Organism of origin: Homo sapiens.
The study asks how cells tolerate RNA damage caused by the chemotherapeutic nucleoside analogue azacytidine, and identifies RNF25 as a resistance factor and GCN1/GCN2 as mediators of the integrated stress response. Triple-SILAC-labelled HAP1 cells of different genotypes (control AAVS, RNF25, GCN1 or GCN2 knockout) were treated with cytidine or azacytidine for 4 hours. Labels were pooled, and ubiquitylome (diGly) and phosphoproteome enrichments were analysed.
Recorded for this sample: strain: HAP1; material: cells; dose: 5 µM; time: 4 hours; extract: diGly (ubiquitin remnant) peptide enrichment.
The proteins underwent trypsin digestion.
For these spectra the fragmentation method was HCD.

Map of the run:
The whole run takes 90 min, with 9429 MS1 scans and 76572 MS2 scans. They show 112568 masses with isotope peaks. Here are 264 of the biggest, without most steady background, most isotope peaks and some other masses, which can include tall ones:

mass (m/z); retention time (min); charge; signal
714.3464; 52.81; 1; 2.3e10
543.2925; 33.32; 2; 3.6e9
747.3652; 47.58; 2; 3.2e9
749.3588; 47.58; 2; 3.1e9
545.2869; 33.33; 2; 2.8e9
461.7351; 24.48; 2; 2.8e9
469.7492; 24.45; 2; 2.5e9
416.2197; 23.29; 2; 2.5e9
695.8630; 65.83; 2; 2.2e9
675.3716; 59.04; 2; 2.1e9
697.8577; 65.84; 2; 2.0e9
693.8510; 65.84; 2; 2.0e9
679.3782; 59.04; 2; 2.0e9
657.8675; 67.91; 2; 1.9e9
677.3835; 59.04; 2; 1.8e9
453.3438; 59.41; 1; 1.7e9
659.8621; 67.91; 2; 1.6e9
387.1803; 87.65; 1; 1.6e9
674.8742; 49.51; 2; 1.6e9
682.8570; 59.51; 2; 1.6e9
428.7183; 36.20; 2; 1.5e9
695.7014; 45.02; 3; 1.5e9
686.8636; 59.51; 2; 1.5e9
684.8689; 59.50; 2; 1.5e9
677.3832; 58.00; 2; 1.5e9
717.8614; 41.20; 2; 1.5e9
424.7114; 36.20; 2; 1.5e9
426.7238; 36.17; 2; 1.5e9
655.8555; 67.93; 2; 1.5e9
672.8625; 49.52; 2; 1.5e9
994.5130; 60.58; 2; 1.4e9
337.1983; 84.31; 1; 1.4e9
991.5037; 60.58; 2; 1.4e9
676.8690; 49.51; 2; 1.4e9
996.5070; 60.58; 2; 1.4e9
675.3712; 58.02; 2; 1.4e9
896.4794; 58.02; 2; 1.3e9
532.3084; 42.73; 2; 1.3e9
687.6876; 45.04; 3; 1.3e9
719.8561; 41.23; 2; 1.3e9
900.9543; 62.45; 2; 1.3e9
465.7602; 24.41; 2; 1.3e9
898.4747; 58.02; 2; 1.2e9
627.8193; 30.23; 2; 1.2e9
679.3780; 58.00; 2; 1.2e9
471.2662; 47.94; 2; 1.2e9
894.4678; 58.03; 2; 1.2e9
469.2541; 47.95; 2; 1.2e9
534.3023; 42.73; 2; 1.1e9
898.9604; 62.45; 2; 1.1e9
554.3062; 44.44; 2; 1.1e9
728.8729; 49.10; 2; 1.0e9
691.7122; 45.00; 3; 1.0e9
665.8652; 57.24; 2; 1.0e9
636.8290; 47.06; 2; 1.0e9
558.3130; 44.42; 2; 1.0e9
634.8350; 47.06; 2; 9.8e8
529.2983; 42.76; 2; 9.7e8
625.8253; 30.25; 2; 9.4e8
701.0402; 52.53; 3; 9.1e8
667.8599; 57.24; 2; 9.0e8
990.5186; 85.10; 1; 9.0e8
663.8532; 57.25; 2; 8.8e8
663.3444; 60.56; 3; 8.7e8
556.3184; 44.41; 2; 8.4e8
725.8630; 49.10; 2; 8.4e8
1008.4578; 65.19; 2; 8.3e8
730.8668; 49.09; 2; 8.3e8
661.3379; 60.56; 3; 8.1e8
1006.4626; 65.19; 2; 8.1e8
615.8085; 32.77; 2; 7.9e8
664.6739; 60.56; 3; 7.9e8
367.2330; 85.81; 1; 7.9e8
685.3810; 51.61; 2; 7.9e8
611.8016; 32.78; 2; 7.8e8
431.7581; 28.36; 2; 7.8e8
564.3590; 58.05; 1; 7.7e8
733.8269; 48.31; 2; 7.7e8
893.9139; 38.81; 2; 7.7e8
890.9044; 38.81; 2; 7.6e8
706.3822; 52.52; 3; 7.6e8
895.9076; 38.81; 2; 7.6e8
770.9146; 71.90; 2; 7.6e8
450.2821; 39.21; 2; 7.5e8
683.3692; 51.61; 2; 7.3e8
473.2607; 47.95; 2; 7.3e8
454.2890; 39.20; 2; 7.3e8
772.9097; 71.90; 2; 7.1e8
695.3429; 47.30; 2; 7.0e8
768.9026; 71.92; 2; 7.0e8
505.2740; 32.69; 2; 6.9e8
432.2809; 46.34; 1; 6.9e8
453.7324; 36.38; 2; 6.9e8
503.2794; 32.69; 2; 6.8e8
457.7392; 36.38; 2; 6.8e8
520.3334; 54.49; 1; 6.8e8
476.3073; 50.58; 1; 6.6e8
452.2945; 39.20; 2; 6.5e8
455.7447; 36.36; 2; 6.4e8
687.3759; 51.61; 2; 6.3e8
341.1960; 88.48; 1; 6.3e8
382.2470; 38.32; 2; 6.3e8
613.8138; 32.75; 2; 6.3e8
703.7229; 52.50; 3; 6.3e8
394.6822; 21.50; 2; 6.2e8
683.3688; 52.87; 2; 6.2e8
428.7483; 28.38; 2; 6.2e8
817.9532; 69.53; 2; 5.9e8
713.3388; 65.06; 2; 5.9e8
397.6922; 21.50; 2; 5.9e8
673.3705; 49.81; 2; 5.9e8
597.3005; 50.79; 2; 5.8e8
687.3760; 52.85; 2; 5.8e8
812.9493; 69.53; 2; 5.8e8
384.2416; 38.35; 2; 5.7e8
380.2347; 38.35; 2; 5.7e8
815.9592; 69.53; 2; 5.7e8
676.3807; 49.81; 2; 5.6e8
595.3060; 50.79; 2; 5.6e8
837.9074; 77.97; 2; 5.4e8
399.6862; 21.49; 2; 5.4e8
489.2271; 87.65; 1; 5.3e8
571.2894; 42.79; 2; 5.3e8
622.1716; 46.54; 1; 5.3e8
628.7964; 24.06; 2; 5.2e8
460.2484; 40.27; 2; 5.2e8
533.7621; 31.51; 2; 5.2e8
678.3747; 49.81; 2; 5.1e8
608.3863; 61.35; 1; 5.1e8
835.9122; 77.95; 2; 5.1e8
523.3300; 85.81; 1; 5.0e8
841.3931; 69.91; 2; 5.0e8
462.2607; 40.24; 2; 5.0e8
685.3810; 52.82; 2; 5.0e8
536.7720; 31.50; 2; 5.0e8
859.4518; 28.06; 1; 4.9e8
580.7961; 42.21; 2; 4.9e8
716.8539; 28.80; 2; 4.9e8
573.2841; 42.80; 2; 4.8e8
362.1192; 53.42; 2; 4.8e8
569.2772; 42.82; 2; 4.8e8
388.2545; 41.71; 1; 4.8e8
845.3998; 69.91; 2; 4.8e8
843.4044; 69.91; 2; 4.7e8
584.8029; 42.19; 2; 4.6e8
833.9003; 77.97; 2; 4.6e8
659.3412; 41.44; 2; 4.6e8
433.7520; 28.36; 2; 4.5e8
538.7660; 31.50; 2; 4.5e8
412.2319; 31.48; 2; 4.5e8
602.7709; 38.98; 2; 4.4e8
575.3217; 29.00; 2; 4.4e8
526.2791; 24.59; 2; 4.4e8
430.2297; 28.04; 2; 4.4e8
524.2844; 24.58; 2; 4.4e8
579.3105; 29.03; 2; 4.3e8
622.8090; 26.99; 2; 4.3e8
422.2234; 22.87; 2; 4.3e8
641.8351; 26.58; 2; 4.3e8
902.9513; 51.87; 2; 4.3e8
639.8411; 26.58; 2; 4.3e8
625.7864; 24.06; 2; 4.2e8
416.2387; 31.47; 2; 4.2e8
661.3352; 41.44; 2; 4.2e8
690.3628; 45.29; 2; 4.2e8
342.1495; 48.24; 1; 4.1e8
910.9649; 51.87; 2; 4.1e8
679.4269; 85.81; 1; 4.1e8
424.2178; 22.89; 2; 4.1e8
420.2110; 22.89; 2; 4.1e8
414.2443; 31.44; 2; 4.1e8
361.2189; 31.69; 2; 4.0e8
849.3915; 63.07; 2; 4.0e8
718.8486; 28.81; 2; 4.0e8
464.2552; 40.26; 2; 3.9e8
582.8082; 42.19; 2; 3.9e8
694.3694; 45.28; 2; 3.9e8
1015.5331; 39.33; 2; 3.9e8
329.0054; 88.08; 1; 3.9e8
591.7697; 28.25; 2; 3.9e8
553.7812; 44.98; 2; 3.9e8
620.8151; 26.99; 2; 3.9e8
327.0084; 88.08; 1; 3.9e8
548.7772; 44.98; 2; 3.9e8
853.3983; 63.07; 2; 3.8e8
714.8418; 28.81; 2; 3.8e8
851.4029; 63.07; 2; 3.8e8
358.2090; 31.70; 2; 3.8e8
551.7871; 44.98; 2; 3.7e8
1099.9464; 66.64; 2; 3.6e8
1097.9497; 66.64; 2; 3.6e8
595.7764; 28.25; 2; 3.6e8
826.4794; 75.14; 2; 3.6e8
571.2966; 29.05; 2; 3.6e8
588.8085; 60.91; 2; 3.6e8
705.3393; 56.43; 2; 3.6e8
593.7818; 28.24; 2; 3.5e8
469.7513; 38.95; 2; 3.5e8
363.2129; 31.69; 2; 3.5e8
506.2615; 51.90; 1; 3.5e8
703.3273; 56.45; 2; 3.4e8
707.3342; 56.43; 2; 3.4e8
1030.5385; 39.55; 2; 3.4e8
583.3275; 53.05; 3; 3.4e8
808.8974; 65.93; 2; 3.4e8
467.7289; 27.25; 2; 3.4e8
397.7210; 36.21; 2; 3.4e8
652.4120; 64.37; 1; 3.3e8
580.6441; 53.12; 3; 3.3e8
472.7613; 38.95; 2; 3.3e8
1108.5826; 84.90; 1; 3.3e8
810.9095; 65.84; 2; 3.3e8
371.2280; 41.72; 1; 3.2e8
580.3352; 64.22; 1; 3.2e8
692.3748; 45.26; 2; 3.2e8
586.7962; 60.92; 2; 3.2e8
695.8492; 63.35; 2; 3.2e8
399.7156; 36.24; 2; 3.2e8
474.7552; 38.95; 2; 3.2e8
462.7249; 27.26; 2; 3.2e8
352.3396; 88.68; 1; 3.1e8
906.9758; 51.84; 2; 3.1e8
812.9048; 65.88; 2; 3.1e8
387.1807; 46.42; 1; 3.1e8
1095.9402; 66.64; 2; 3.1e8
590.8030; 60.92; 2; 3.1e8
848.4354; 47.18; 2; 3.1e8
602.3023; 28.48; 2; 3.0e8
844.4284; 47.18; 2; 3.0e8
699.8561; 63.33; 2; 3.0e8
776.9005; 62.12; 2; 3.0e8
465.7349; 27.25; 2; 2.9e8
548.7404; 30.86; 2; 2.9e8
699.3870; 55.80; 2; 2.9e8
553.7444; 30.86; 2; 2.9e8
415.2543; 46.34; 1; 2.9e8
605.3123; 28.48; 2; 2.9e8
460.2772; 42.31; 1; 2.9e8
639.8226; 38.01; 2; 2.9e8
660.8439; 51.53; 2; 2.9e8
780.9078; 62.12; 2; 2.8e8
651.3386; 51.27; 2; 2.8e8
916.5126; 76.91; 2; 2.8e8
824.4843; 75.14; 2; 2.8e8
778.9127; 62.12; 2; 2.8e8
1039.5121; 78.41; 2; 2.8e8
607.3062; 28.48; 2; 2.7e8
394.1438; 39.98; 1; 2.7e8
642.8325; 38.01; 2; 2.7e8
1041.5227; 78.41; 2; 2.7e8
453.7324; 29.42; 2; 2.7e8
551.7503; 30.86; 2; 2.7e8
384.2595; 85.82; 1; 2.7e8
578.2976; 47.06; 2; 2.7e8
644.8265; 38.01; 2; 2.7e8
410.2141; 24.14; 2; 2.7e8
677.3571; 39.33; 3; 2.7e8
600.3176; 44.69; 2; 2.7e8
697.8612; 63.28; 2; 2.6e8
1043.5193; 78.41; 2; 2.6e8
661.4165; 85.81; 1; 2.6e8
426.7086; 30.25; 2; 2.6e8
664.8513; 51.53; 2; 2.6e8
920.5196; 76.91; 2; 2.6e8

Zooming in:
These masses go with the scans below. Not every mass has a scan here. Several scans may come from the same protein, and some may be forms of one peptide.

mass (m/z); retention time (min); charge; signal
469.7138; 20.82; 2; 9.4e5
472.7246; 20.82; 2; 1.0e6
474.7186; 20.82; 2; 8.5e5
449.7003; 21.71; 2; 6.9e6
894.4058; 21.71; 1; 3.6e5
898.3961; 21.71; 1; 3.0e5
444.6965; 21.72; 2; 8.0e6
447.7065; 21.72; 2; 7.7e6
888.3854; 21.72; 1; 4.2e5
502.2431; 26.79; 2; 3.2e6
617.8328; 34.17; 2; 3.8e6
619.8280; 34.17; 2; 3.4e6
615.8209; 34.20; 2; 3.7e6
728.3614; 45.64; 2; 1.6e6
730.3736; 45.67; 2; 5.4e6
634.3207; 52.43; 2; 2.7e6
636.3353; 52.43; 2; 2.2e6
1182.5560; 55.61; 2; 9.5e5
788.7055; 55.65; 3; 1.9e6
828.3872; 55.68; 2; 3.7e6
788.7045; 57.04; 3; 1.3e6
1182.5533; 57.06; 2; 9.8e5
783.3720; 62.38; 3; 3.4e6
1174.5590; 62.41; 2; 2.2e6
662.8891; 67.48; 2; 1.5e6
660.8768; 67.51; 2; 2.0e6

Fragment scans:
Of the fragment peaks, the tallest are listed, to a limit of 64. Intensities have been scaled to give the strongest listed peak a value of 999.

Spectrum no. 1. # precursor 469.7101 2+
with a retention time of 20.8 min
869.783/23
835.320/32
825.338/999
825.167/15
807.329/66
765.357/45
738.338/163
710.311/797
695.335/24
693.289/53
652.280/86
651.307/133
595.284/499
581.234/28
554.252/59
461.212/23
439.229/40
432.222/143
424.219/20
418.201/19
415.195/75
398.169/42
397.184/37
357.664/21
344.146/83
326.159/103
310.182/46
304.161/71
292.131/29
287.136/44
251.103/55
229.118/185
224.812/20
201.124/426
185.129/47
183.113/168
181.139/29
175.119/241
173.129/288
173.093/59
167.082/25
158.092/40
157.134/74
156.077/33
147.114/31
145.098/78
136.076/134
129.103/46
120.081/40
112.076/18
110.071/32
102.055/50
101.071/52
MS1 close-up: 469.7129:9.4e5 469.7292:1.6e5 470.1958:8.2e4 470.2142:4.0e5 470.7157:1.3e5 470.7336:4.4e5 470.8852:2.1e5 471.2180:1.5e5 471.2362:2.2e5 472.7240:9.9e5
Ranking:
- LDDYQER - 0.90
Source protein: Caprin-1 (CAPRIN1, Q14444)
Peak identities: 101.071 immonium Q, 102.055 immonium E, 136.076 immonium Y, 158.092 y_1-NH3, 175.119 y_1, 201.124 a_2, 229.118 b_2, 287.136 y_2-NH3, 292.131 YQ internal, 304.161 y_2, 344.146 b_3, 415.195 y_3-NH3, 432.222 y_3, 595.284 y_4, 693.289 y_5-NH3, 710.311 y_5, 807.329 y_6-H2O, 825.338 y_6

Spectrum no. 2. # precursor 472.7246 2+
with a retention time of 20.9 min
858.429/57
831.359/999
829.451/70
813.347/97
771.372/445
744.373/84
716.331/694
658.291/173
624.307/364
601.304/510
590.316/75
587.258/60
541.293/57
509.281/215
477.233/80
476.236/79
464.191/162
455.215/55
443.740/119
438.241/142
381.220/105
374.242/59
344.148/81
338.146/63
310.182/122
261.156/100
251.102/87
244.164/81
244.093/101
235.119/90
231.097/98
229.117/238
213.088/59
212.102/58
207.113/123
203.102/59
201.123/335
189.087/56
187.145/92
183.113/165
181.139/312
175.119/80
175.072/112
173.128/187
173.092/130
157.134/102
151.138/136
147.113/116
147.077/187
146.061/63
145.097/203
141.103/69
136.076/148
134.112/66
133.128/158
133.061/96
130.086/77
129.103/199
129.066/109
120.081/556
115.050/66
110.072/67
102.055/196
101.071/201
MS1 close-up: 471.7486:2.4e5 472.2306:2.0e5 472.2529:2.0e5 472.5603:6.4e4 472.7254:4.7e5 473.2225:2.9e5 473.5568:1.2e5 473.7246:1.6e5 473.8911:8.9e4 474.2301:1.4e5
Relative to scan 1, this peptide measures about 6.03 Da heavier. Recurring here: that scan's b_2 and b_3. Moved by the same mass: that scan's y_2 to 310.182, y_3 to 438.241, y_4 to 601.304, y_5 to 716.331, y_6 to 831.359.
Ranking:
- LDDYQER[Label:13C(6)] - 0.99
Source protein: Caprin-1 (CAPRIN1, Q14444)
Peak identities: 101.071 immonium Q, 102.055 immonium E, 136.076 immonium Y, 181.139 y_1, 201.123 a_2, 229.117 b_2, 310.182 y_2, 344.148 b_3, 438.241 y_3, 601.304 y_4, 716.331 y_5, 813.347 y_6-H2O, 831.359 y_6

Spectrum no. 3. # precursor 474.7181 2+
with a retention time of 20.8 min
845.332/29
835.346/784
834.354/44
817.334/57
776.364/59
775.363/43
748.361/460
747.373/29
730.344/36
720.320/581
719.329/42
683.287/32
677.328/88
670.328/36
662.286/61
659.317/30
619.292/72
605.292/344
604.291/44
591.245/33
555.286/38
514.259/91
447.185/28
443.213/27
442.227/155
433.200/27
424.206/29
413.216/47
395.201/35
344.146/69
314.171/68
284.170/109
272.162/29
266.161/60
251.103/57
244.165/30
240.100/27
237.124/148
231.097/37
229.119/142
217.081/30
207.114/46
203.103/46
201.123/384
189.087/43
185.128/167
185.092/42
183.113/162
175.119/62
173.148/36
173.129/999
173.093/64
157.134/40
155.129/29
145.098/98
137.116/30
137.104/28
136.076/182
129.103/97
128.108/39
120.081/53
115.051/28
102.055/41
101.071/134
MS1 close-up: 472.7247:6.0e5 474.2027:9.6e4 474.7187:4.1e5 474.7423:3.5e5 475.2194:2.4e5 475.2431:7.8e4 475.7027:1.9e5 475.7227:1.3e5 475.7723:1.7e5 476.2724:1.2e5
Relative to scan 1, this peptide measures about 10.02 Da heavier. Recurring here: that scan's b_2 and b_3. Shifted by that mass: scan 1's y_2 to 314.171, y_3 to 442.227, y_4 to 605.292, y_5 to 720.320, y_6 to 835.346.
Ranking:
- LDDYQER[Label:13C(6)15N(4)] - 0.99
Source protein: Caprin-1 (CAPRIN1, Q14444)
Peak identities: 101.071 immonium Q, 102.055 immonium E, 136.076 immonium Y, 185.128 y_1, 201.123 a_2, 229.119 b_2, 314.171 y_2, 344.146 b_3, 442.227 y_3, 605.292 y_4, 720.320 y_5, 817.334 y_6-H2O, 835.346 y_6

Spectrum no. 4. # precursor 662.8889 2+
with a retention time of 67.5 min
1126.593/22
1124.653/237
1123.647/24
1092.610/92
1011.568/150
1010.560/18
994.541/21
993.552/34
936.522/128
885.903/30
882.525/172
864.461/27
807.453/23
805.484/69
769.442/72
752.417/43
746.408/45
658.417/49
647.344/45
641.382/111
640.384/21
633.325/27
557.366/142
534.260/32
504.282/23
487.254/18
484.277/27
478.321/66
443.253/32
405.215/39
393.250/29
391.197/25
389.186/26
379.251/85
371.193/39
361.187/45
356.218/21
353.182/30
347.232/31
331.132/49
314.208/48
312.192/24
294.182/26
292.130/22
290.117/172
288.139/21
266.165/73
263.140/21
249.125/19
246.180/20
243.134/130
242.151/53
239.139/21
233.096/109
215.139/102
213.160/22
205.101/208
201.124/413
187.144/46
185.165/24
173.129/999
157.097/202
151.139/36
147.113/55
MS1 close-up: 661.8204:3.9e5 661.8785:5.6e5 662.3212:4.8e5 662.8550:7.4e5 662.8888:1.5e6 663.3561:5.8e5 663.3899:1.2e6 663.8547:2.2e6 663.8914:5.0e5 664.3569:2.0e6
Ranking:
- TVLELQYVLDK[Label:2H(4)] - 0.99
Source protein: Caprin-1 (CAPRIN1, Q14444)
Peak identities: 151.139 y_1, 173.129 a_2, 185.165 VL-CO internal, 201.124 b_2, 213.160 VL internal, 215.139 LE-CO internal, 242.151 LQ internal, 243.134 LE internal, 263.140 YV internal, 266.165 y_2, 292.130 QY internal, 312.192 y_5-H2O²⁺, 314.208 b_3, 353.182 ELQ-H2O internal, 356.218 LEL internal, 371.193 ELQ internal, 379.251 y_3, 391.197 QYV internal, 405.215 LQY internal, 443.253 b_4, 478.321 y_4, 484.277 LELQ internal, 504.282 LQYV internal, 534.260 ELQY internal, 641.382 y_5, 752.417 y_6-NH3, 769.442 y_6, 882.525 y_7, 993.552 y_8-H2O, 994.541 y_8-NH3, 1011.568 y_8, 1124.653 y_9

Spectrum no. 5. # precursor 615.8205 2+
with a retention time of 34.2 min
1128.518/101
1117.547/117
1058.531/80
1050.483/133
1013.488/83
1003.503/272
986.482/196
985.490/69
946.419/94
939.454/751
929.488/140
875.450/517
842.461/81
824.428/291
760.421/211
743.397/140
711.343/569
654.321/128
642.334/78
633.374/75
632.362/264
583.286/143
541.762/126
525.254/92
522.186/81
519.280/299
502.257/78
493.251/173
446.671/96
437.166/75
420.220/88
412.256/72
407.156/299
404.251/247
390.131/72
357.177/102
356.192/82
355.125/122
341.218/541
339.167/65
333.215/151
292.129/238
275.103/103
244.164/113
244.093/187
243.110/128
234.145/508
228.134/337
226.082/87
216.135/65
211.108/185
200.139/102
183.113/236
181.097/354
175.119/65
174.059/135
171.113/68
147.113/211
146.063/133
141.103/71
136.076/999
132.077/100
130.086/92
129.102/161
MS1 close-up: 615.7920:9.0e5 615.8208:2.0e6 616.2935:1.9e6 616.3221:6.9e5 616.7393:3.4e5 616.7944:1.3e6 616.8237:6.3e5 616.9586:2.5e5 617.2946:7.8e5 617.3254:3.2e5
Ranking:
- LNQDQLDAVSK - 0.99
Source protein: Caprin-1 (CAPRIN1, Q14444)
Peak identities: 129.102 y_1-H2O, 130.086 y_1-NH3, 147.113 y_1, 200.139 a_2, 211.108 b_2-NH3, 216.135 y_2-H2O, 228.134 b_2, 234.145 y_2, 333.215 y_3, 339.167 b_3-NH3, 356.192 b_3, 357.177 DQL internal, 404.251 y_4, 493.251 y_9-H2O²⁺, 502.257 y_9²⁺, 519.280 y_5, 632.362 y_6, 743.397 y_7-NH3, 760.421 y_7, 875.450 y_8, 985.490 y_9-H2O, 986.482 y_9-NH3, 1003.503 y_9, 1117.547 y_10

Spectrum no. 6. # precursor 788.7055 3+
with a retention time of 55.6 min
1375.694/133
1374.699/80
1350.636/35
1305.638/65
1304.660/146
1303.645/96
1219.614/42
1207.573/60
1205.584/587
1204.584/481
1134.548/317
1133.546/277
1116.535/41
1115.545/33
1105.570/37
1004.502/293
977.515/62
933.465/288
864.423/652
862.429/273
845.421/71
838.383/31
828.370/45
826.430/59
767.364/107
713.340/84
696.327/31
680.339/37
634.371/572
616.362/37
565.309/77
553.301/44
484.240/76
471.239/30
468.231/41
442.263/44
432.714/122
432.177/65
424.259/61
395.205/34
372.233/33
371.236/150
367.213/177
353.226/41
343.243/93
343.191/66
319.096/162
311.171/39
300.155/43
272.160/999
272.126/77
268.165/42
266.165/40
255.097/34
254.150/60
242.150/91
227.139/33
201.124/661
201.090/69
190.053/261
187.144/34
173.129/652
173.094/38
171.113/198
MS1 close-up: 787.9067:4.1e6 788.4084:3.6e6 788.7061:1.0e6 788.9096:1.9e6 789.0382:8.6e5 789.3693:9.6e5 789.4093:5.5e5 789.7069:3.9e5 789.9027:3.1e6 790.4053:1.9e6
Ranking:
- [Acetyl]-M[Oxidation]ELQDPK[GG]MNGALPSDAVGYR - 0.99
Source protein: Sodium-coupled neutral amino acid transporter 5 (SLC38A5, Q8WUX1)
Peak identities: 190.053 b_1, 255.097 b_2-CH4SO, 319.096 b_2, 395.205 y_3, 432.177 b_3, 432.714 y_8²⁺, 565.309 y_5, 680.339 y_6, 767.364 y_7, 845.421 y_15²⁺, 864.423 y_8, 977.515 y_9, 1105.570 y_11, 1219.614 y_12, 1350.636 y_13

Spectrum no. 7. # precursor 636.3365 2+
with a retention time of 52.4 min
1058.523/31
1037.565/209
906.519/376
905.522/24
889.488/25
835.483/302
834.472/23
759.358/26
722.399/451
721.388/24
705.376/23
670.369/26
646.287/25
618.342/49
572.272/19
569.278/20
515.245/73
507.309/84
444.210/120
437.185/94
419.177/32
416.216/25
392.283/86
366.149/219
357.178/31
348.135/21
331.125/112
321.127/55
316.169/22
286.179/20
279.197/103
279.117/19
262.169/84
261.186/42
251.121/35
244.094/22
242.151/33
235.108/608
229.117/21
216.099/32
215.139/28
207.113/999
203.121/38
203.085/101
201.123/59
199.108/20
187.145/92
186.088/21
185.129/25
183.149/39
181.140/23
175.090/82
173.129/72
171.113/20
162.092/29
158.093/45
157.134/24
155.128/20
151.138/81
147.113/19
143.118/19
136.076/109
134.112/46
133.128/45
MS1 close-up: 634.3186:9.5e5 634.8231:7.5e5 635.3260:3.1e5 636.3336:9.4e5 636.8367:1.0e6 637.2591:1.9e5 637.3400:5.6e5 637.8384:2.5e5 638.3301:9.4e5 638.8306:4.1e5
Ranking:
- SFMALSQDIQK[Label:2H(4)] - 0.99
Source protein: Caprin-1 (CAPRIN1, Q14444)
Peak identities: 133.128 y_1-H2O, 134.112 y_1-NH3, 151.138 y_1, 157.134 AL-CO internal, 173.129 LS-CO internal, 175.090 MA-CO internal, 185.129 AL internal, 201.123 LS internal, 203.085 MA internal, 207.113 a_2, 216.099 SQ internal, 229.117 DI internal, 235.108 b_2, 242.151 IQ internal, 244.094 QD internal, 251.121 FM-CO internal, 261.186 y_2-H2O, 262.169 y_2-NH3, 279.117 FM internal, 279.197 y_2, 316.169 MAL internal, 331.125 SQD internal, 348.135 b_3-H2O, 357.178 QDI internal, 366.149 b_3, 392.283 y_3, 419.177 b_4-H2O, 437.185 b_4, 444.210 LSQD internal, 507.309 y_4, 618.342 y_5-NH3, 705.376 y_6-NH3, 722.399 y_6, 835.483 y_7, 889.488 y_8-NH3, 906.519 y_8, 1037.565 y_9

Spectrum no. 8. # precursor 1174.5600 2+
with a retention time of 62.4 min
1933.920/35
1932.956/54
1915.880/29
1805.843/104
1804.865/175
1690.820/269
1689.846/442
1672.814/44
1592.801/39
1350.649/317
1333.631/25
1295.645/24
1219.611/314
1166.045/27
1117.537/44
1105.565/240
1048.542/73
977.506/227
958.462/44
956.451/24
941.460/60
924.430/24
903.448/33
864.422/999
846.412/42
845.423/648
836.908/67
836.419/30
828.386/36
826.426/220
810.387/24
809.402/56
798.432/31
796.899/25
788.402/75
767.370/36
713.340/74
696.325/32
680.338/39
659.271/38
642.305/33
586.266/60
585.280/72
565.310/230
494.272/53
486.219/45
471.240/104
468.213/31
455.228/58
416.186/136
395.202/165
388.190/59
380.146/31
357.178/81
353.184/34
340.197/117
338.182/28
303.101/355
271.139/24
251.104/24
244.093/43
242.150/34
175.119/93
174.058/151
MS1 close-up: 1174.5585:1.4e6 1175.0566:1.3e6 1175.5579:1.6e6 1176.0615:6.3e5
Relative to scan 6, this peptide measures about 15.99 Da lighter. Recurring here: that scan's y_6, y_7, y_8, y_9, y_11, y_12, y_13 and y_15²⁺. Shifted by that mass: scan 6's b_1 to 174.058, b_2 to 303.101, b_3 to 416.186.
Ranking:
- [Acetyl]-MELQDPK[GG]MNGALPSDAVGYR - 0.99
Source protein: Sodium-coupled neutral amino acid transporter 5 (SLC38A5, Q8WUX1)
Peak identities: 174.058 b_1, 175.119 y_1, 242.150 LQ internal, 244.093 QD internal, 303.101 b_2, 338.182 y_2, 340.197 PK[GG] internal, 357.178 LQD internal, 388.190 a_3, 395.202 y_3, 416.186 b_3, 455.228 DPK[GG] internal, 471.240 PK[GG]M internal, 486.219 ELQD internal, 494.272 y_4, 565.310 y_5, 585.280 PK[GG]MN internal, 586.266 DPK[GG]M internal, 642.305 PK[GG]MNG internal, 659.271 b_5, 680.338 y_6, 713.340 PK[GG]MNGA internal, 767.370 y_7, 796.899 y_14²⁺, 836.419 y_15-H2O²⁺, 836.908 y_15-NH3²⁺, 845.423 y_15²⁺, 846.412 y_8-H2O, 864.422 y_8, 958.462 y_17-NH3²⁺, 977.506 y_9, 1048.542 y_10, 1105.565 y_11, 1166.045 precursor-NH3²⁺, 1219.611 y_12, 1333.631 y_13-NH3, 1350.649 y_13, 1592.801 y_14, 1672.814 y_15-NH3, 1689.846 y_15, 1804.865 y_16

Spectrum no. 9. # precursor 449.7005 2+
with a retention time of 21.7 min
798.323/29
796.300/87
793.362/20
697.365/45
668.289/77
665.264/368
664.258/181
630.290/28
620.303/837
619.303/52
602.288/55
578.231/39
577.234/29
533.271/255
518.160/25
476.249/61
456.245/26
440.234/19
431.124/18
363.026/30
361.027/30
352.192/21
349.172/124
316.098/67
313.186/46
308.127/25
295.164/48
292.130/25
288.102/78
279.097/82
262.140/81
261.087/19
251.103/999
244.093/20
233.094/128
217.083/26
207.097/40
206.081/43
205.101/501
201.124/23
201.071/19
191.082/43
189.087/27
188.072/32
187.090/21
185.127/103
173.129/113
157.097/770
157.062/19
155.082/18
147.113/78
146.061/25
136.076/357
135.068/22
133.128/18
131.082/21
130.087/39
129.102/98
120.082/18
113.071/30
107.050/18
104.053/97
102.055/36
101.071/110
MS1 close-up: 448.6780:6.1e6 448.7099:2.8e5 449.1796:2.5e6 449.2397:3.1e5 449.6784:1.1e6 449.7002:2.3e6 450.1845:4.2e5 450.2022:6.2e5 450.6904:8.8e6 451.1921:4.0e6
Ranking:
- DYSGYQR[Label:13C(6)15N(4)] - 0.99
Source protein: Caprin-1 (CAPRIN1, Q14444)
Peak identities: 101.071 immonium Q, 136.076 immonium Y, 185.127 y_1, 251.103 a_2, 261.087 b_2-H2O, 279.097 b_2, 292.130 YQ internal, 308.127 YSG internal, 313.186 y_2, 476.249 y_3, 533.271 y_4, 602.288 y_5-H2O, 620.303 y_5

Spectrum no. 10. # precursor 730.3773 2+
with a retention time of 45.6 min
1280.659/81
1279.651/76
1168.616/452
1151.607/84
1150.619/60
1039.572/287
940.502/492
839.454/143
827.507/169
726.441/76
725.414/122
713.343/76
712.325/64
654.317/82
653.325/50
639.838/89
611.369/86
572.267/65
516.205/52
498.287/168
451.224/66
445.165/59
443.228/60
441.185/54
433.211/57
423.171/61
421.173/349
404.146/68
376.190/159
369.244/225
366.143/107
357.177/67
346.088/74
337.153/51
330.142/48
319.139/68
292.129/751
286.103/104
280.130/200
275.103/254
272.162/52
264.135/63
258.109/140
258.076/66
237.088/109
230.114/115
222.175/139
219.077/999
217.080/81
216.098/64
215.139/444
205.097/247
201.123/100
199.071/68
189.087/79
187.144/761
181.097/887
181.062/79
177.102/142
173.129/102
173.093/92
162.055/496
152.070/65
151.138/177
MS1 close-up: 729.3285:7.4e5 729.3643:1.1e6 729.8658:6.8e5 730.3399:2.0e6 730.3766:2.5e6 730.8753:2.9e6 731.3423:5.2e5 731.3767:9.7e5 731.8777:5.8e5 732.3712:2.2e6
Ranking:
- YQEVTNNLEFAK[Label:2H(4)] - 0.99
Source protein: Caprin-1 (CAPRIN1, Q14444)
Peak identities: 151.138 y_1, 222.175 y_2, 264.135 a_2, 275.103 b_2-NH3, 292.129 b_2, 330.142 TNN internal, 357.177 QEV internal, 369.244 y_3, 404.146 b_3-NH3, 421.173 b_3, 443.228 TNNL internal, 498.287 y_4, 611.369 y_5, 639.838 y_11-H2O²⁺, 725.414 y_6, 839.454 y_7, 940.502 y_8, 1039.572 y_9, 1168.616 y_10, 1279.651 y_11-NH3, 1280.659 y_11-NH3 13C

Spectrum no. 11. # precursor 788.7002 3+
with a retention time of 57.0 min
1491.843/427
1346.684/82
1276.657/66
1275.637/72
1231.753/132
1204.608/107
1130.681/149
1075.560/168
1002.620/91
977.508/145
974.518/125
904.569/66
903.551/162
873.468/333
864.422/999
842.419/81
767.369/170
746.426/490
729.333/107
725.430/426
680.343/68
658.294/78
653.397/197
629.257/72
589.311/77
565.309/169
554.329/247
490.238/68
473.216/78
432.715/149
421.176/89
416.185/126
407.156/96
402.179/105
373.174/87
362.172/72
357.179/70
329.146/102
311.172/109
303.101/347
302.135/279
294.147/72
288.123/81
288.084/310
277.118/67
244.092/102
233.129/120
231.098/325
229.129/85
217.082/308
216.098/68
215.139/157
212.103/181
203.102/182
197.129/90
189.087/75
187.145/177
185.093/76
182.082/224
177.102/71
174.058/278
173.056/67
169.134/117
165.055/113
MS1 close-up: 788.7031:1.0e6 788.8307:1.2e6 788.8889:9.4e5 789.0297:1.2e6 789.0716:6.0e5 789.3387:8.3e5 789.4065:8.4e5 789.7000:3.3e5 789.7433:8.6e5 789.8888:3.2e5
The same precursor as scan 6. A modification may sit on another residue here, which would move the fragments between the two sites. Shared peaks include scan 6's y_5, y_6, y_7, y_8, y_8²⁺ and y_9.
Ranking:
- [Acetyl]-MELQDPK[GG]M[Oxidation]NGALPSDAVGYR - 0.90
Source protein: Sodium-coupled neutral amino acid transporter 5 (SLC38A5, Q8WUX1)
Peak identities: 174.058 b_1, 303.101 b_2, 357.179 LQD internal, 416.185 b_3, 432.715 y_8²⁺, 565.309 y_5, 658.294 PK[GG]M[Oxidation]NG internal, 680.343 y_6, 729.333 PK[GG]M[Oxidation]NGA internal, 767.369 y_7, 864.422 y_8, 977.508 y_9
Likely interfering peptide: TEAAETTPMWQALK (2+), giving 231.098 b_2, 302.135 b_3, 373.174 b_4, 873.468 y_7, 974.518 y_8, 1075.560 y_9, 1204.608 y_10, 1275.637 y_11, 1346.684 y_12

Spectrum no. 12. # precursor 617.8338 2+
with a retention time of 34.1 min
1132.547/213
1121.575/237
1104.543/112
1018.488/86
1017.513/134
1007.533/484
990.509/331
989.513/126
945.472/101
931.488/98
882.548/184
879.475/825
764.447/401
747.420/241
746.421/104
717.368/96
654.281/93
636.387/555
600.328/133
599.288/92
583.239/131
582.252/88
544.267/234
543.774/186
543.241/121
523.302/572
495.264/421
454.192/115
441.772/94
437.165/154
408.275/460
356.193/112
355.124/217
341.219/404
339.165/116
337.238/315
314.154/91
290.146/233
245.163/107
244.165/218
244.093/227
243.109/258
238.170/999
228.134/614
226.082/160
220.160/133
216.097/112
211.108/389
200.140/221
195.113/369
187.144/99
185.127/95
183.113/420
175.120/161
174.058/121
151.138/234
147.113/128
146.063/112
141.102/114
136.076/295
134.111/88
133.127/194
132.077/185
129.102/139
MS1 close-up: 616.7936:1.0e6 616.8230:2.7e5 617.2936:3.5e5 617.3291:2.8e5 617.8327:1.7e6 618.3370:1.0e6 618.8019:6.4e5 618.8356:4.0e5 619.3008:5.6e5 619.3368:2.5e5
Relative to scan 5, this peptide measures about 4.03 Da heavier. The peaks in common include scan 5's b_2 and b_3. Shifted by that mass: scan 5's y_1 to 151.138, y_2 to 238.170, y_3 to 337.238, y_4 to 408.275, y_5 to 523.302.
Ranking:
- LNQDQLDAVSK[Label:2H(4)] - 0.99
Source protein: Caprin-1 (CAPRIN1, Q14444)
Peak identities: 133.127 y_1-H2O, 134.111 y_1-NH3, 151.138 y_1, 200.140 a_2, 211.108 b_2-NH3, 216.097 QD-CO internal, 220.160 y_2-H2O, 228.134 b_2, 238.170 y_2, 243.109 NQ internal, 244.093 QD internal, 337.238 y_3, 339.165 b_3-NH3, 356.193 b_3, 408.275 y_4, 454.192 b_4-NH3, 495.264 y_9-H2O²⁺, 523.302 y_5, 582.252 b_5-NH3, 636.387 y_6, 747.420 y_7-NH3, 764.447 y_7, 879.475 y_8, 989.513 y_9-H2O, 990.509 y_9-NH3, 1007.533 y_9, 1104.543 y_10-NH3, 1121.575 y_10

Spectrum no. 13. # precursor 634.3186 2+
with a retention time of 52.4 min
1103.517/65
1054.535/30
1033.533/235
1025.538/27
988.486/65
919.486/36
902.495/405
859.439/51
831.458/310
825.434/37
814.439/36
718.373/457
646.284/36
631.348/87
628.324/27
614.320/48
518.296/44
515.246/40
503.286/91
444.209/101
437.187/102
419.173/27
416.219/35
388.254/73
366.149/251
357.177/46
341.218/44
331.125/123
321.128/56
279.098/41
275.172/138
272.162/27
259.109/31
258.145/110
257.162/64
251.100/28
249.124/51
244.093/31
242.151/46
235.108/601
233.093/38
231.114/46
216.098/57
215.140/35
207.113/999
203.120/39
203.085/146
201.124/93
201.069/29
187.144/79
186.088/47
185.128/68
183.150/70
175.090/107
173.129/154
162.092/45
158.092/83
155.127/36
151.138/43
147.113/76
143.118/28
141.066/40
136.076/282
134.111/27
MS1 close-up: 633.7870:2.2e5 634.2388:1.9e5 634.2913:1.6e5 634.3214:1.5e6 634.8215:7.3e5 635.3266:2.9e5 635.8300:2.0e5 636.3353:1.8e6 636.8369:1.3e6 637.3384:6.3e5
Against scan 7, the neutral mass is about 4.04 Da lighter. Recurring here: scan 7's b_2, b_3 and b_4. Moved by the same mass: that scan's y_3 to 388.254, y_6 to 718.373, y_7 to 831.458, y_8 to 902.495, y_9 to 1033.533.
Ranking:
- SFMALSQDIQK - 0.99
Source protein: Caprin-1 (CAPRIN1, Q14444)
Peak identities: 147.113 y_1, 173.129 LS-CO internal, 175.090 MA-CO internal, 185.128 AL internal, 201.124 LS internal, 203.085 MA internal, 207.113 a_2, 216.098 SQ internal, 235.108 b_2, 242.151 IQ internal, 244.093 QD internal, 257.162 y_2-H2O, 258.145 y_2-NH3, 272.162 ALS internal, 275.172 y_2, 331.125 SQD internal, 357.177 QDI internal, 366.149 b_3, 388.254 y_3, 419.173 b_4-H2O, 437.187 b_4, 444.209 LSQD internal, 503.286 y_4, 614.320 y_5-NH3, 631.348 y_5, 718.373 y_6, 814.439 y_7-NH3, 831.458 y_7, 902.495 y_8, 1033.533 y_9, 1103.517 b_10-H2O

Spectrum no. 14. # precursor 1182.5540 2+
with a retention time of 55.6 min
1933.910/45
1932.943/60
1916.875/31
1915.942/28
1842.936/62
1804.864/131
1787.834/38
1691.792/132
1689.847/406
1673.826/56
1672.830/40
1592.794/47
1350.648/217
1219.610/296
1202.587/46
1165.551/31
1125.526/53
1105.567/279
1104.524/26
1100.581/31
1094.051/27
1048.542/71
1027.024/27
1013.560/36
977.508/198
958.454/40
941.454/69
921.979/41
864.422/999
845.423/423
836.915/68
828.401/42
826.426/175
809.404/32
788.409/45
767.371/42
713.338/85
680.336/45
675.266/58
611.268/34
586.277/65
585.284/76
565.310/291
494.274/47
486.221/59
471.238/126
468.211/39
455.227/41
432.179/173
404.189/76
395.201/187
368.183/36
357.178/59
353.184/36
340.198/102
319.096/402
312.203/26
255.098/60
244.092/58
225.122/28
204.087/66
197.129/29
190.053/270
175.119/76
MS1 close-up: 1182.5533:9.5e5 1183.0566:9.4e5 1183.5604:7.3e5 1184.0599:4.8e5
The same neutral mass as scan 6, in a different charge state and at about the same time. The peaks in common include that scan's y_6, y_7, y_8, y_9, y_11, y_12, y_13 and y_15²⁺.
Ranking:
- [Acetyl]-M[Oxidation]ELQDPK[GG]MNGALPSDAVGYR - 0.99
Source protein: Sodium-coupled neutral amino acid transporter 5 (SLC38A5, Q8WUX1)
Peak identities: 175.119 y_1, 190.053 b_1, 244.092 QD internal, 255.098 b_2-CH4SO, 312.203 PK[GG]-CO internal, 319.096 b_2, 340.198 PK[GG] internal, 357.178 LQD internal, 368.183 b_3-CH4SO, 395.201 y_3, 404.189 a_3, 432.179 b_3, 455.227 DPK[GG] internal, 471.238 PK[GG]M internal, 486.221 ELQD internal, 494.274 y_4, 565.310 y_5, 585.284 PK[GG]MN internal, 611.268 b_5-CH4SO, 675.266 b_5, 680.336 y_6, 713.338 PK[GG]MNGA internal, 767.371 y_7, 836.915 y_15-NH3²⁺, 845.423 y_15²⁺, 864.422 y_8, 958.454 y_17-NH3²⁺, 977.508 y_9, 1048.542 y_10, 1105.567 y_11, 1202.587 y_12-NH3, 1219.610 y_12, 1350.648 y_13, 1592.794 y_14, 1689.847 y_15, 1787.834 y_16-NH3, 1804.864 y_16, 1932.943 y_17

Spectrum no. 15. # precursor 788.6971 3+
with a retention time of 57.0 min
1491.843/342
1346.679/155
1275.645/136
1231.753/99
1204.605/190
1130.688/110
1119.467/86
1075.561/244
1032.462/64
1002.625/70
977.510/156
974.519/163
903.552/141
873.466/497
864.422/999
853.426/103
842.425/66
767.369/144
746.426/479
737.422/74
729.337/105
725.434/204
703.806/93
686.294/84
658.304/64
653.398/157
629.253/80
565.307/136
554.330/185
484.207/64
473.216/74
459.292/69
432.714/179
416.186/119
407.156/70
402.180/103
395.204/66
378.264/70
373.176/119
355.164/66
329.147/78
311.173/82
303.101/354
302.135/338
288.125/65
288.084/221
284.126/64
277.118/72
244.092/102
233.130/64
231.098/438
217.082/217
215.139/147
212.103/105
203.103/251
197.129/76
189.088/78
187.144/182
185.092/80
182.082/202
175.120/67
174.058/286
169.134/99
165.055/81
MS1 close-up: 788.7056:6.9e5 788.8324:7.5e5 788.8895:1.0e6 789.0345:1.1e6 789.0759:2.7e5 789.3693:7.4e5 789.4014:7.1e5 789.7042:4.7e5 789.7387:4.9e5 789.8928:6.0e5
Same precursor as scan 11 and at about the same time. The peaks in common include scan 11's b_1, b_2, b_3, y_5, y_7, y_8, y_8²⁺ and y_9.
Ranking:
- [Acetyl]-MELQDPK[GG]M[Oxidation]NGALPSDAVGYR - 0.90
Source protein: Sodium-coupled neutral amino acid transporter 5 (SLC38A5, Q8WUX1)
Peak identities: 174.058 b_1, 175.120 y_1, 303.101 b_2, 395.204 y_3, 416.186 b_3, 432.714 y_8²⁺, 565.307 y_5, 729.337 PK[GG]M[Oxidation]NGA internal, 767.369 y_7, 853.426 y_15²⁺, 864.422 y_8, 977.510 y_9
Likely interfering peptide: TEAAETTPMWQALK (2+), giving 231.098 b_2, 302.135 b_3, 459.292 y_4, 873.466 y_7, 974.519 y_8, 1075.561 y_9, 1204.605 y_10, 1275.645 y_11, 1346.679 y_12

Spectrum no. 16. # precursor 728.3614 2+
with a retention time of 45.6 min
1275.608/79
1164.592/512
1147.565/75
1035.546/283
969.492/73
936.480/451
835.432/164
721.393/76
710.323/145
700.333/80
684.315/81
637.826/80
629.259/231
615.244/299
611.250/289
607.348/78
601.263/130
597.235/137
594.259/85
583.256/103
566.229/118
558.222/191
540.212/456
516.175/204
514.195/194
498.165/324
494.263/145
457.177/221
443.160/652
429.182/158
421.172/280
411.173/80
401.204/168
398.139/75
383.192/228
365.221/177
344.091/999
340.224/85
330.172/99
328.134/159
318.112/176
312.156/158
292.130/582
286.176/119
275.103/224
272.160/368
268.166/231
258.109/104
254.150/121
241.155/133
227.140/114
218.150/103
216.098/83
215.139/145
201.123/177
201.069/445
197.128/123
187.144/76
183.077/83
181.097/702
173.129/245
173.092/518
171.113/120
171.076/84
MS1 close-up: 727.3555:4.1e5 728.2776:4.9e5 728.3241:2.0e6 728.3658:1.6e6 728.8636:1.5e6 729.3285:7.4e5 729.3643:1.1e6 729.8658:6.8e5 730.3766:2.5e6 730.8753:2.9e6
Compared with scan 10, the neutral mass is about 4.03 Da lighter. Shared peaks include that scan's b_2 and b_3. Moved by the same mass: scan 10's y_2 to 218.150, y_3 to 365.221, y_4 to 494.263, y_5 to 607.348, y_6 to 721.393.
Ranking:
- YQEVTNNLEFAK - 0.99
Source protein: Caprin-1 (CAPRIN1, Q14444)
Peak identities: 201.123 y_2-NH3, 218.150 y_2, 275.103 b_2-NH3, 292.130 b_2, 365.221 y_3, 421.172 b_3, 494.263 y_4, 607.348 y_5, 637.826 y_11-H2O²⁺, 721.393 y_6, 835.432 y_7, 936.480 y_8, 1035.546 y_9, 1147.565 y_10-NH3, 1164.592 y_10, 1275.608 y_11-NH3

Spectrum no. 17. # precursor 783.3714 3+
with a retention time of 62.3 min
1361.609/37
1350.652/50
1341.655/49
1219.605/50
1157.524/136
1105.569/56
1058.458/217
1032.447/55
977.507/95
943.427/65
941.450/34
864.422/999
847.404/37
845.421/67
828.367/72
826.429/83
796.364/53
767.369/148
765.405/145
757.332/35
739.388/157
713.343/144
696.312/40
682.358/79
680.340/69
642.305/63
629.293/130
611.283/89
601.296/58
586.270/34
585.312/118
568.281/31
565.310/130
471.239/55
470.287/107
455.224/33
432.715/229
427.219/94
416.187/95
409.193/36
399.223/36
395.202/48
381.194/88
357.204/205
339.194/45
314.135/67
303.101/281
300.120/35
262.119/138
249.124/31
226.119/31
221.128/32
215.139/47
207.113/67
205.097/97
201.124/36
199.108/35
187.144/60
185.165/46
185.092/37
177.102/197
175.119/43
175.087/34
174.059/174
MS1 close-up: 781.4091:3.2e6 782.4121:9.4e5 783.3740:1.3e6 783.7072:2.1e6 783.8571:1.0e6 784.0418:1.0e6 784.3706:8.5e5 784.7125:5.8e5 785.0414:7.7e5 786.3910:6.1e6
The same neutral mass as scan 8, in a different charge state and at about the same time. Recurring here: scan 8's y_6, y_7, y_8, y_9, y_11, y_12, y_13 and y_15²⁺.
Ranking:
- [Acetyl]-MELQDPK[GG]MNGALPSDAVGYR - 0.99
Source protein: Sodium-coupled neutral amino acid transporter 5 (SLC38A5, Q8WUX1)
Peak identities: 174.059 b_1, 175.119 y_1, 185.092 PS internal, 300.120 PSD internal, 303.101 b_2, 395.202 y_3, 416.187 b_3, 432.715 y_8²⁺, 455.224 DPK[GG] internal, 471.239 PK[GG]M internal, 565.310 y_5, 586.270 DPK[GG]M internal, 601.296 y_12-H2O²⁺, 642.305 PK[GG]MNG internal, 680.340 y_6, 713.343 PK[GG]MNGA internal, 767.369 y_7, 845.421 y_15²⁺, 847.404 y_8-NH3, 864.422 y_8, 977.507 y_9, 1105.569 y_11, 1219.605 y_12, 1350.652 y_13

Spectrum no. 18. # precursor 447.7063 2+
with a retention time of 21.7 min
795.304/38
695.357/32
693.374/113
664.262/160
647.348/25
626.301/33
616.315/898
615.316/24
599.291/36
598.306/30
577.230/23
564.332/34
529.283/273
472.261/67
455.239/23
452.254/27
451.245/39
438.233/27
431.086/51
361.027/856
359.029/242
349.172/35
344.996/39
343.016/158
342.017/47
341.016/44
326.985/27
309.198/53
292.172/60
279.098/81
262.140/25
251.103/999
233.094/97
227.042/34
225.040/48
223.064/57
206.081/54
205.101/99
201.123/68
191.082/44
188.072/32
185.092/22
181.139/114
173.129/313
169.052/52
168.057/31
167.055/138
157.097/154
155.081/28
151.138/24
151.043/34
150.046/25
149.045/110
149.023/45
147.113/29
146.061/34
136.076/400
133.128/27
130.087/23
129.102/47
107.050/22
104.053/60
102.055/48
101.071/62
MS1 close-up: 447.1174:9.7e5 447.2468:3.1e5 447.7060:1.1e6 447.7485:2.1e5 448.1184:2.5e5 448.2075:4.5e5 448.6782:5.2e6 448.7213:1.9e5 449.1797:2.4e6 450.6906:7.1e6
Compared with scan 9, the neutral mass is about 3.99 Da lighter. Shared peaks include that scan's b_2. Moved by the same mass: scan 9's y_1 to 181.139, y_2 to 309.198, y_3 to 472.261, y_4 to 529.283, y_5 to 616.315.
Ranking:
- DYSGYQR[Label:13C(6)] - 0.99
Source protein: Caprin-1 (CAPRIN1, Q14444)
Peak identities: 101.071 immonium Q, 136.076 immonium Y, 181.139 y_1, 251.103 a_2, 279.098 b_2, 292.172 y_2-NH3, 309.198 y_2, 455.239 y_3-NH3, 472.261 y_3, 529.283 y_4, 598.306 y_5-H2O, 599.291 y_5-NH3, 616.315 y_5

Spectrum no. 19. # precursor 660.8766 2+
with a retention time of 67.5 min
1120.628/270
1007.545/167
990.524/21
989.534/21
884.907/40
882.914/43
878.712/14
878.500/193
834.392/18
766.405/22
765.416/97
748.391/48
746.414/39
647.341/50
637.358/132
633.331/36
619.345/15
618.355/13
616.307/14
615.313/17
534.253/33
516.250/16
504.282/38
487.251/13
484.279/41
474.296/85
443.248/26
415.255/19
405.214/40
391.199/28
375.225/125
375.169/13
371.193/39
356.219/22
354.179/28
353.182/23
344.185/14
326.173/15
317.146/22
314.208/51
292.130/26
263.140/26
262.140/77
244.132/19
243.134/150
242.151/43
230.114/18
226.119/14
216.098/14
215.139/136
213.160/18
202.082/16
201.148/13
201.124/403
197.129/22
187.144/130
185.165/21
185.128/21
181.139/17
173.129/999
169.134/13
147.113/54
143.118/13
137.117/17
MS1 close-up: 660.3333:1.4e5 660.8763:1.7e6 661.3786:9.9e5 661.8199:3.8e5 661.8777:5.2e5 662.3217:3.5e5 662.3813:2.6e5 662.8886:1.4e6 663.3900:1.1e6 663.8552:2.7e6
Against scan 4, the neutral mass is about 4.02 Da lighter. The peaks in common include scan 4's b_2, b_3 and b_4. Shifted by that mass: that scan's y_1 to 147.113, y_2 to 262.140, y_3 to 375.225, y_4 to 474.296, y_5 to 637.358.
Ranking:
- TVLELQYVLDK - 0.99
Source protein: Caprin-1 (CAPRIN1, Q14444)
Peak identities: 147.113 y_1, 173.129 a_2, 185.165 VL-CO internal, 201.124 b_2, 213.160 VL internal, 215.139 LE-CO internal, 242.151 LQ internal, 243.134 LE internal, 244.132 y_2-H2O, 262.140 y_2, 263.140 YV internal, 292.130 QY internal, 314.208 b_3, 353.182 ELQ-H2O internal, 356.219 LEL internal, 371.193 ELQ internal, 375.225 y_3, 391.199 QYV internal, 405.214 LQY internal, 415.255 a_4, 443.248 b_4, 474.296 y_4, 484.279 LELQ internal, 504.282 LQYV internal, 619.345 y_5-H2O, 637.358 y_5, 748.391 y_6-NH3, 765.416 y_6, 878.500 y_7, 989.534 y_8-H2O, 990.524 y_8-NH3, 1007.545 y_8, 1120.628 y_9

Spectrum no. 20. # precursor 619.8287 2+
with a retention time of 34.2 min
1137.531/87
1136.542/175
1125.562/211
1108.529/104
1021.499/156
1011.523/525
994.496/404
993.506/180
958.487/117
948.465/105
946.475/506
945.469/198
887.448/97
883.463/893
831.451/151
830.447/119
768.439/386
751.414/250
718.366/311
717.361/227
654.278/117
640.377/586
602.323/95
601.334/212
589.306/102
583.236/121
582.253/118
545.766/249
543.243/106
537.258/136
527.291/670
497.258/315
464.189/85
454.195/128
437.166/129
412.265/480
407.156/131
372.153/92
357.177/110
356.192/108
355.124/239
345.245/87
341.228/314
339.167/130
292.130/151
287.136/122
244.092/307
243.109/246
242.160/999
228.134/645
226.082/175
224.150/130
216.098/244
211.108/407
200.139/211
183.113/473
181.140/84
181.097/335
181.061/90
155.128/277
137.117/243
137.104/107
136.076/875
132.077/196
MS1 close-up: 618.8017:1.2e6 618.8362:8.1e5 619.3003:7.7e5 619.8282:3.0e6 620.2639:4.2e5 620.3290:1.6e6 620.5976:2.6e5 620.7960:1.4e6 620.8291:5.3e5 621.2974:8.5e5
Relative to scan 5, the neutral mass is about 8.02 Da heavier. Shared peaks include scan 5's b_2 and b_3. Shifted by that mass: that scan's y_1 to 155.128, y_2 to 242.160, y_3 to 341.228, y_4 to 412.265, y_5 to 527.291.
Ranking:
- LNQDQLDAVSK[Label:13C(6)15N(2)] - 0.99
Source protein: Caprin-1 (CAPRIN1, Q14444)
Peak identities: 137.117 y_1-H2O, 155.128 y_1, 200.139 a_2, 211.108 b_2-NH3, 216.098 QD-CO internal, 224.150 y_2-H2O, 228.134 b_2, 242.160 y_2, 243.109 NQ internal, 244.092 QD internal, 339.167 b_3-NH3, 341.228 y_3, 356.192 b_3, 357.177 DQL internal, 372.153 QDQ internal, 412.265 y_4, 454.195 b_4-NH3, 497.258 y_9-H2O²⁺, 527.291 y_5, 582.253 b_5-NH3, 640.377 y_6, 751.414 y_7-NH3, 768.439 y_7, 883.463 y_8, 993.506 y_9-H2O, 994.496 y_9-NH3, 1011.523 y_9, 1108.529 y_10-NH3, 1125.562 y_10

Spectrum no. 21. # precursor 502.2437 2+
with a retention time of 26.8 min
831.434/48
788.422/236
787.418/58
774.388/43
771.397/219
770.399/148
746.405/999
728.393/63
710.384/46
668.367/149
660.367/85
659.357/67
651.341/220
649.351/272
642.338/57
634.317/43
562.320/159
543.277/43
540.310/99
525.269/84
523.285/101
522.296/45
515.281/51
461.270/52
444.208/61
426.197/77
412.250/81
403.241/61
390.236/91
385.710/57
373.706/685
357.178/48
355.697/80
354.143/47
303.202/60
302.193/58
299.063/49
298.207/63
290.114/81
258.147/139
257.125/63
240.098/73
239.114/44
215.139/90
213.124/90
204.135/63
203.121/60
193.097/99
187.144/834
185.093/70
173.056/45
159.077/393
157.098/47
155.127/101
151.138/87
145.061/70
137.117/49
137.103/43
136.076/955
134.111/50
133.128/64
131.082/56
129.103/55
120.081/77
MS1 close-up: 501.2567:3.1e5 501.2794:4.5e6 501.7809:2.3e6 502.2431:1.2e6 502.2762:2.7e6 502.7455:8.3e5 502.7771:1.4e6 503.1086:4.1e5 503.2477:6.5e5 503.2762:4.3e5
Ranking:
- DGYQQNFK[Label:2H(4)] - 0.95
Source protein: Caprin-1 (CAPRIN1, Q14444)
Peak identities: 120.081 immonium F, 133.128 y_1-H2O, 134.111 y_1-NH3, 136.076 immonium Y, 145.061 a_2, 151.138 y_1, 173.056 b_2, 298.207 y_2, 412.250 y_3, 522.296 y_4-H2O, 523.285 y_4-NH3, 540.310 y_4, 651.341 y_5-NH3, 668.367 y_5, 831.434 y_6

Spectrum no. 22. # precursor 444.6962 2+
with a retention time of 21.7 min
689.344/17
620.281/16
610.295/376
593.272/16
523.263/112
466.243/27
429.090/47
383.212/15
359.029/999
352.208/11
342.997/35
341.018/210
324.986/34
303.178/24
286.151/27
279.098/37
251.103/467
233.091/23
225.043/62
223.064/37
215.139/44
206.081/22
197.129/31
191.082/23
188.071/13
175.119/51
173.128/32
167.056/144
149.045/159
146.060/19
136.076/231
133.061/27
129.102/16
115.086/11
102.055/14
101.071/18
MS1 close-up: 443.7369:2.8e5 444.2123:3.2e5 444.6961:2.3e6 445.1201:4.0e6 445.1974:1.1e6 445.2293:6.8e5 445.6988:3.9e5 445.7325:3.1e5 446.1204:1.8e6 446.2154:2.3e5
Relative to scan 18, this peptide measures about 6.02 Da lighter. Shared peaks include scan 18's b_2. Shifted by that mass: that scan's y_1 to 175.119, y_2 to 303.178, y_3 to 466.243, y_4 to 523.263, y_5 to 610.295.
Ranking:
- DYSGYQR - 0.99
Source protein: Caprin-1 (CAPRIN1, Q14444)
Peak identities: 101.071 immonium Q, 136.076 immonium Y, 175.119 y_1, 251.103 a_2, 279.098 b_2, 286.151 y_2-NH3, 303.178 y_2, 466.243 y_3, 523.263 y_4, 593.272 y_5-NH3, 610.295 y_5

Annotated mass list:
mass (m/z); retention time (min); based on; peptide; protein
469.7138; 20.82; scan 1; LDDYQER; CAPRIN1
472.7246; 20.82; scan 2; LDDYQER[Label:13C(6)]; CAPRIN1
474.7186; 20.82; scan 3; LDDYQER[Label:13C(6)15N(4)]; CAPRIN1
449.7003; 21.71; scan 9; DYSGYQR[Label:13C(6)15N(4)]; CAPRIN1
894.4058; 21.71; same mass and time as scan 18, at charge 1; DYSGYQR[Label:13C(6)]; CAPRIN1
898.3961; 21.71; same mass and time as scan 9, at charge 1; DYSGYQR[Label:13C(6)15N(4)]; CAPRIN1
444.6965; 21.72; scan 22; DYSGYQR; CAPRIN1
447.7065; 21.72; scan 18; DYSGYQR[Label:13C(6)]; CAPRIN1
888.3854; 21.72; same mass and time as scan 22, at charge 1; DYSGYQR; CAPRIN1
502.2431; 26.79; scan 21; DGYQQNFK[Label:2H(4)]; CAPRIN1
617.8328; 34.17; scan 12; LNQDQLDAVSK[Label:2H(4)]; CAPRIN1
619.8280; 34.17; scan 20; LNQDQLDAVSK[Label:13C(6)15N(2)]; CAPRIN1
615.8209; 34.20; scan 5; LNQDQLDAVSK; CAPRIN1
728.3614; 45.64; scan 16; YQEVTNNLEFAK; CAPRIN1
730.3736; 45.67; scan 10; YQEVTNNLEFAK[Label:2H(4)]; CAPRIN1
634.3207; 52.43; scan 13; SFMALSQDIQK; CAPRIN1
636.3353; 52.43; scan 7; SFMALSQDIQK[Label:2H(4)]; CAPRIN1
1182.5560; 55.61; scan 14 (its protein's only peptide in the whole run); [Acetyl]-M[Oxidation]ELQDPK[GG]MNGALPSDAVGYR; SLC38A5 (rests on one peptide)
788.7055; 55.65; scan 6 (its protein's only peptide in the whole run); [Acetyl]-M[Oxidation]ELQDPK[GG]MNGALPSDAVGYR; SLC38A5 (rests on one peptide)
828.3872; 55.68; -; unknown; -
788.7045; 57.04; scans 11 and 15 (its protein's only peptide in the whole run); [Acetyl]-MELQDPK[GG]M[Oxidation]NGALPSDAVGYR; SLC38A5 (rests on one peptide)
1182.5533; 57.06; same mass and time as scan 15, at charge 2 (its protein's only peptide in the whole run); [Acetyl]-MELQDPK[GG]M[Oxidation]NGALPSDAVGYR; SLC38A5 (rests on one peptide)
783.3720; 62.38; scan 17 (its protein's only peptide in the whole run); [Acetyl]-MELQDPK[GG]MNGALPSDAVGYR; SLC38A5 (rests on one peptide)
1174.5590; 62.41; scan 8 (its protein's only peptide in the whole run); [Acetyl]-MELQDPK[GG]MNGALPSDAVGYR; SLC38A5 (rests on one peptide)
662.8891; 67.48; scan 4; TVLELQYVLDK[Label:2H(4)]; CAPRIN1
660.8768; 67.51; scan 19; TVLELQYVLDK; CAPRIN1

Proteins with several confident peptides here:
- Scans 1, 2, 3, 4, 5, 7, 9, 10, 12, 13, 16, 18, 19, 20, 21 and 22: 7 peptides of Caprin-1 (CAPRIN1, Q14444). These scans cover residues 75-81, 88-110, 115-125, 148-158 and 661-675 of its 709 residues.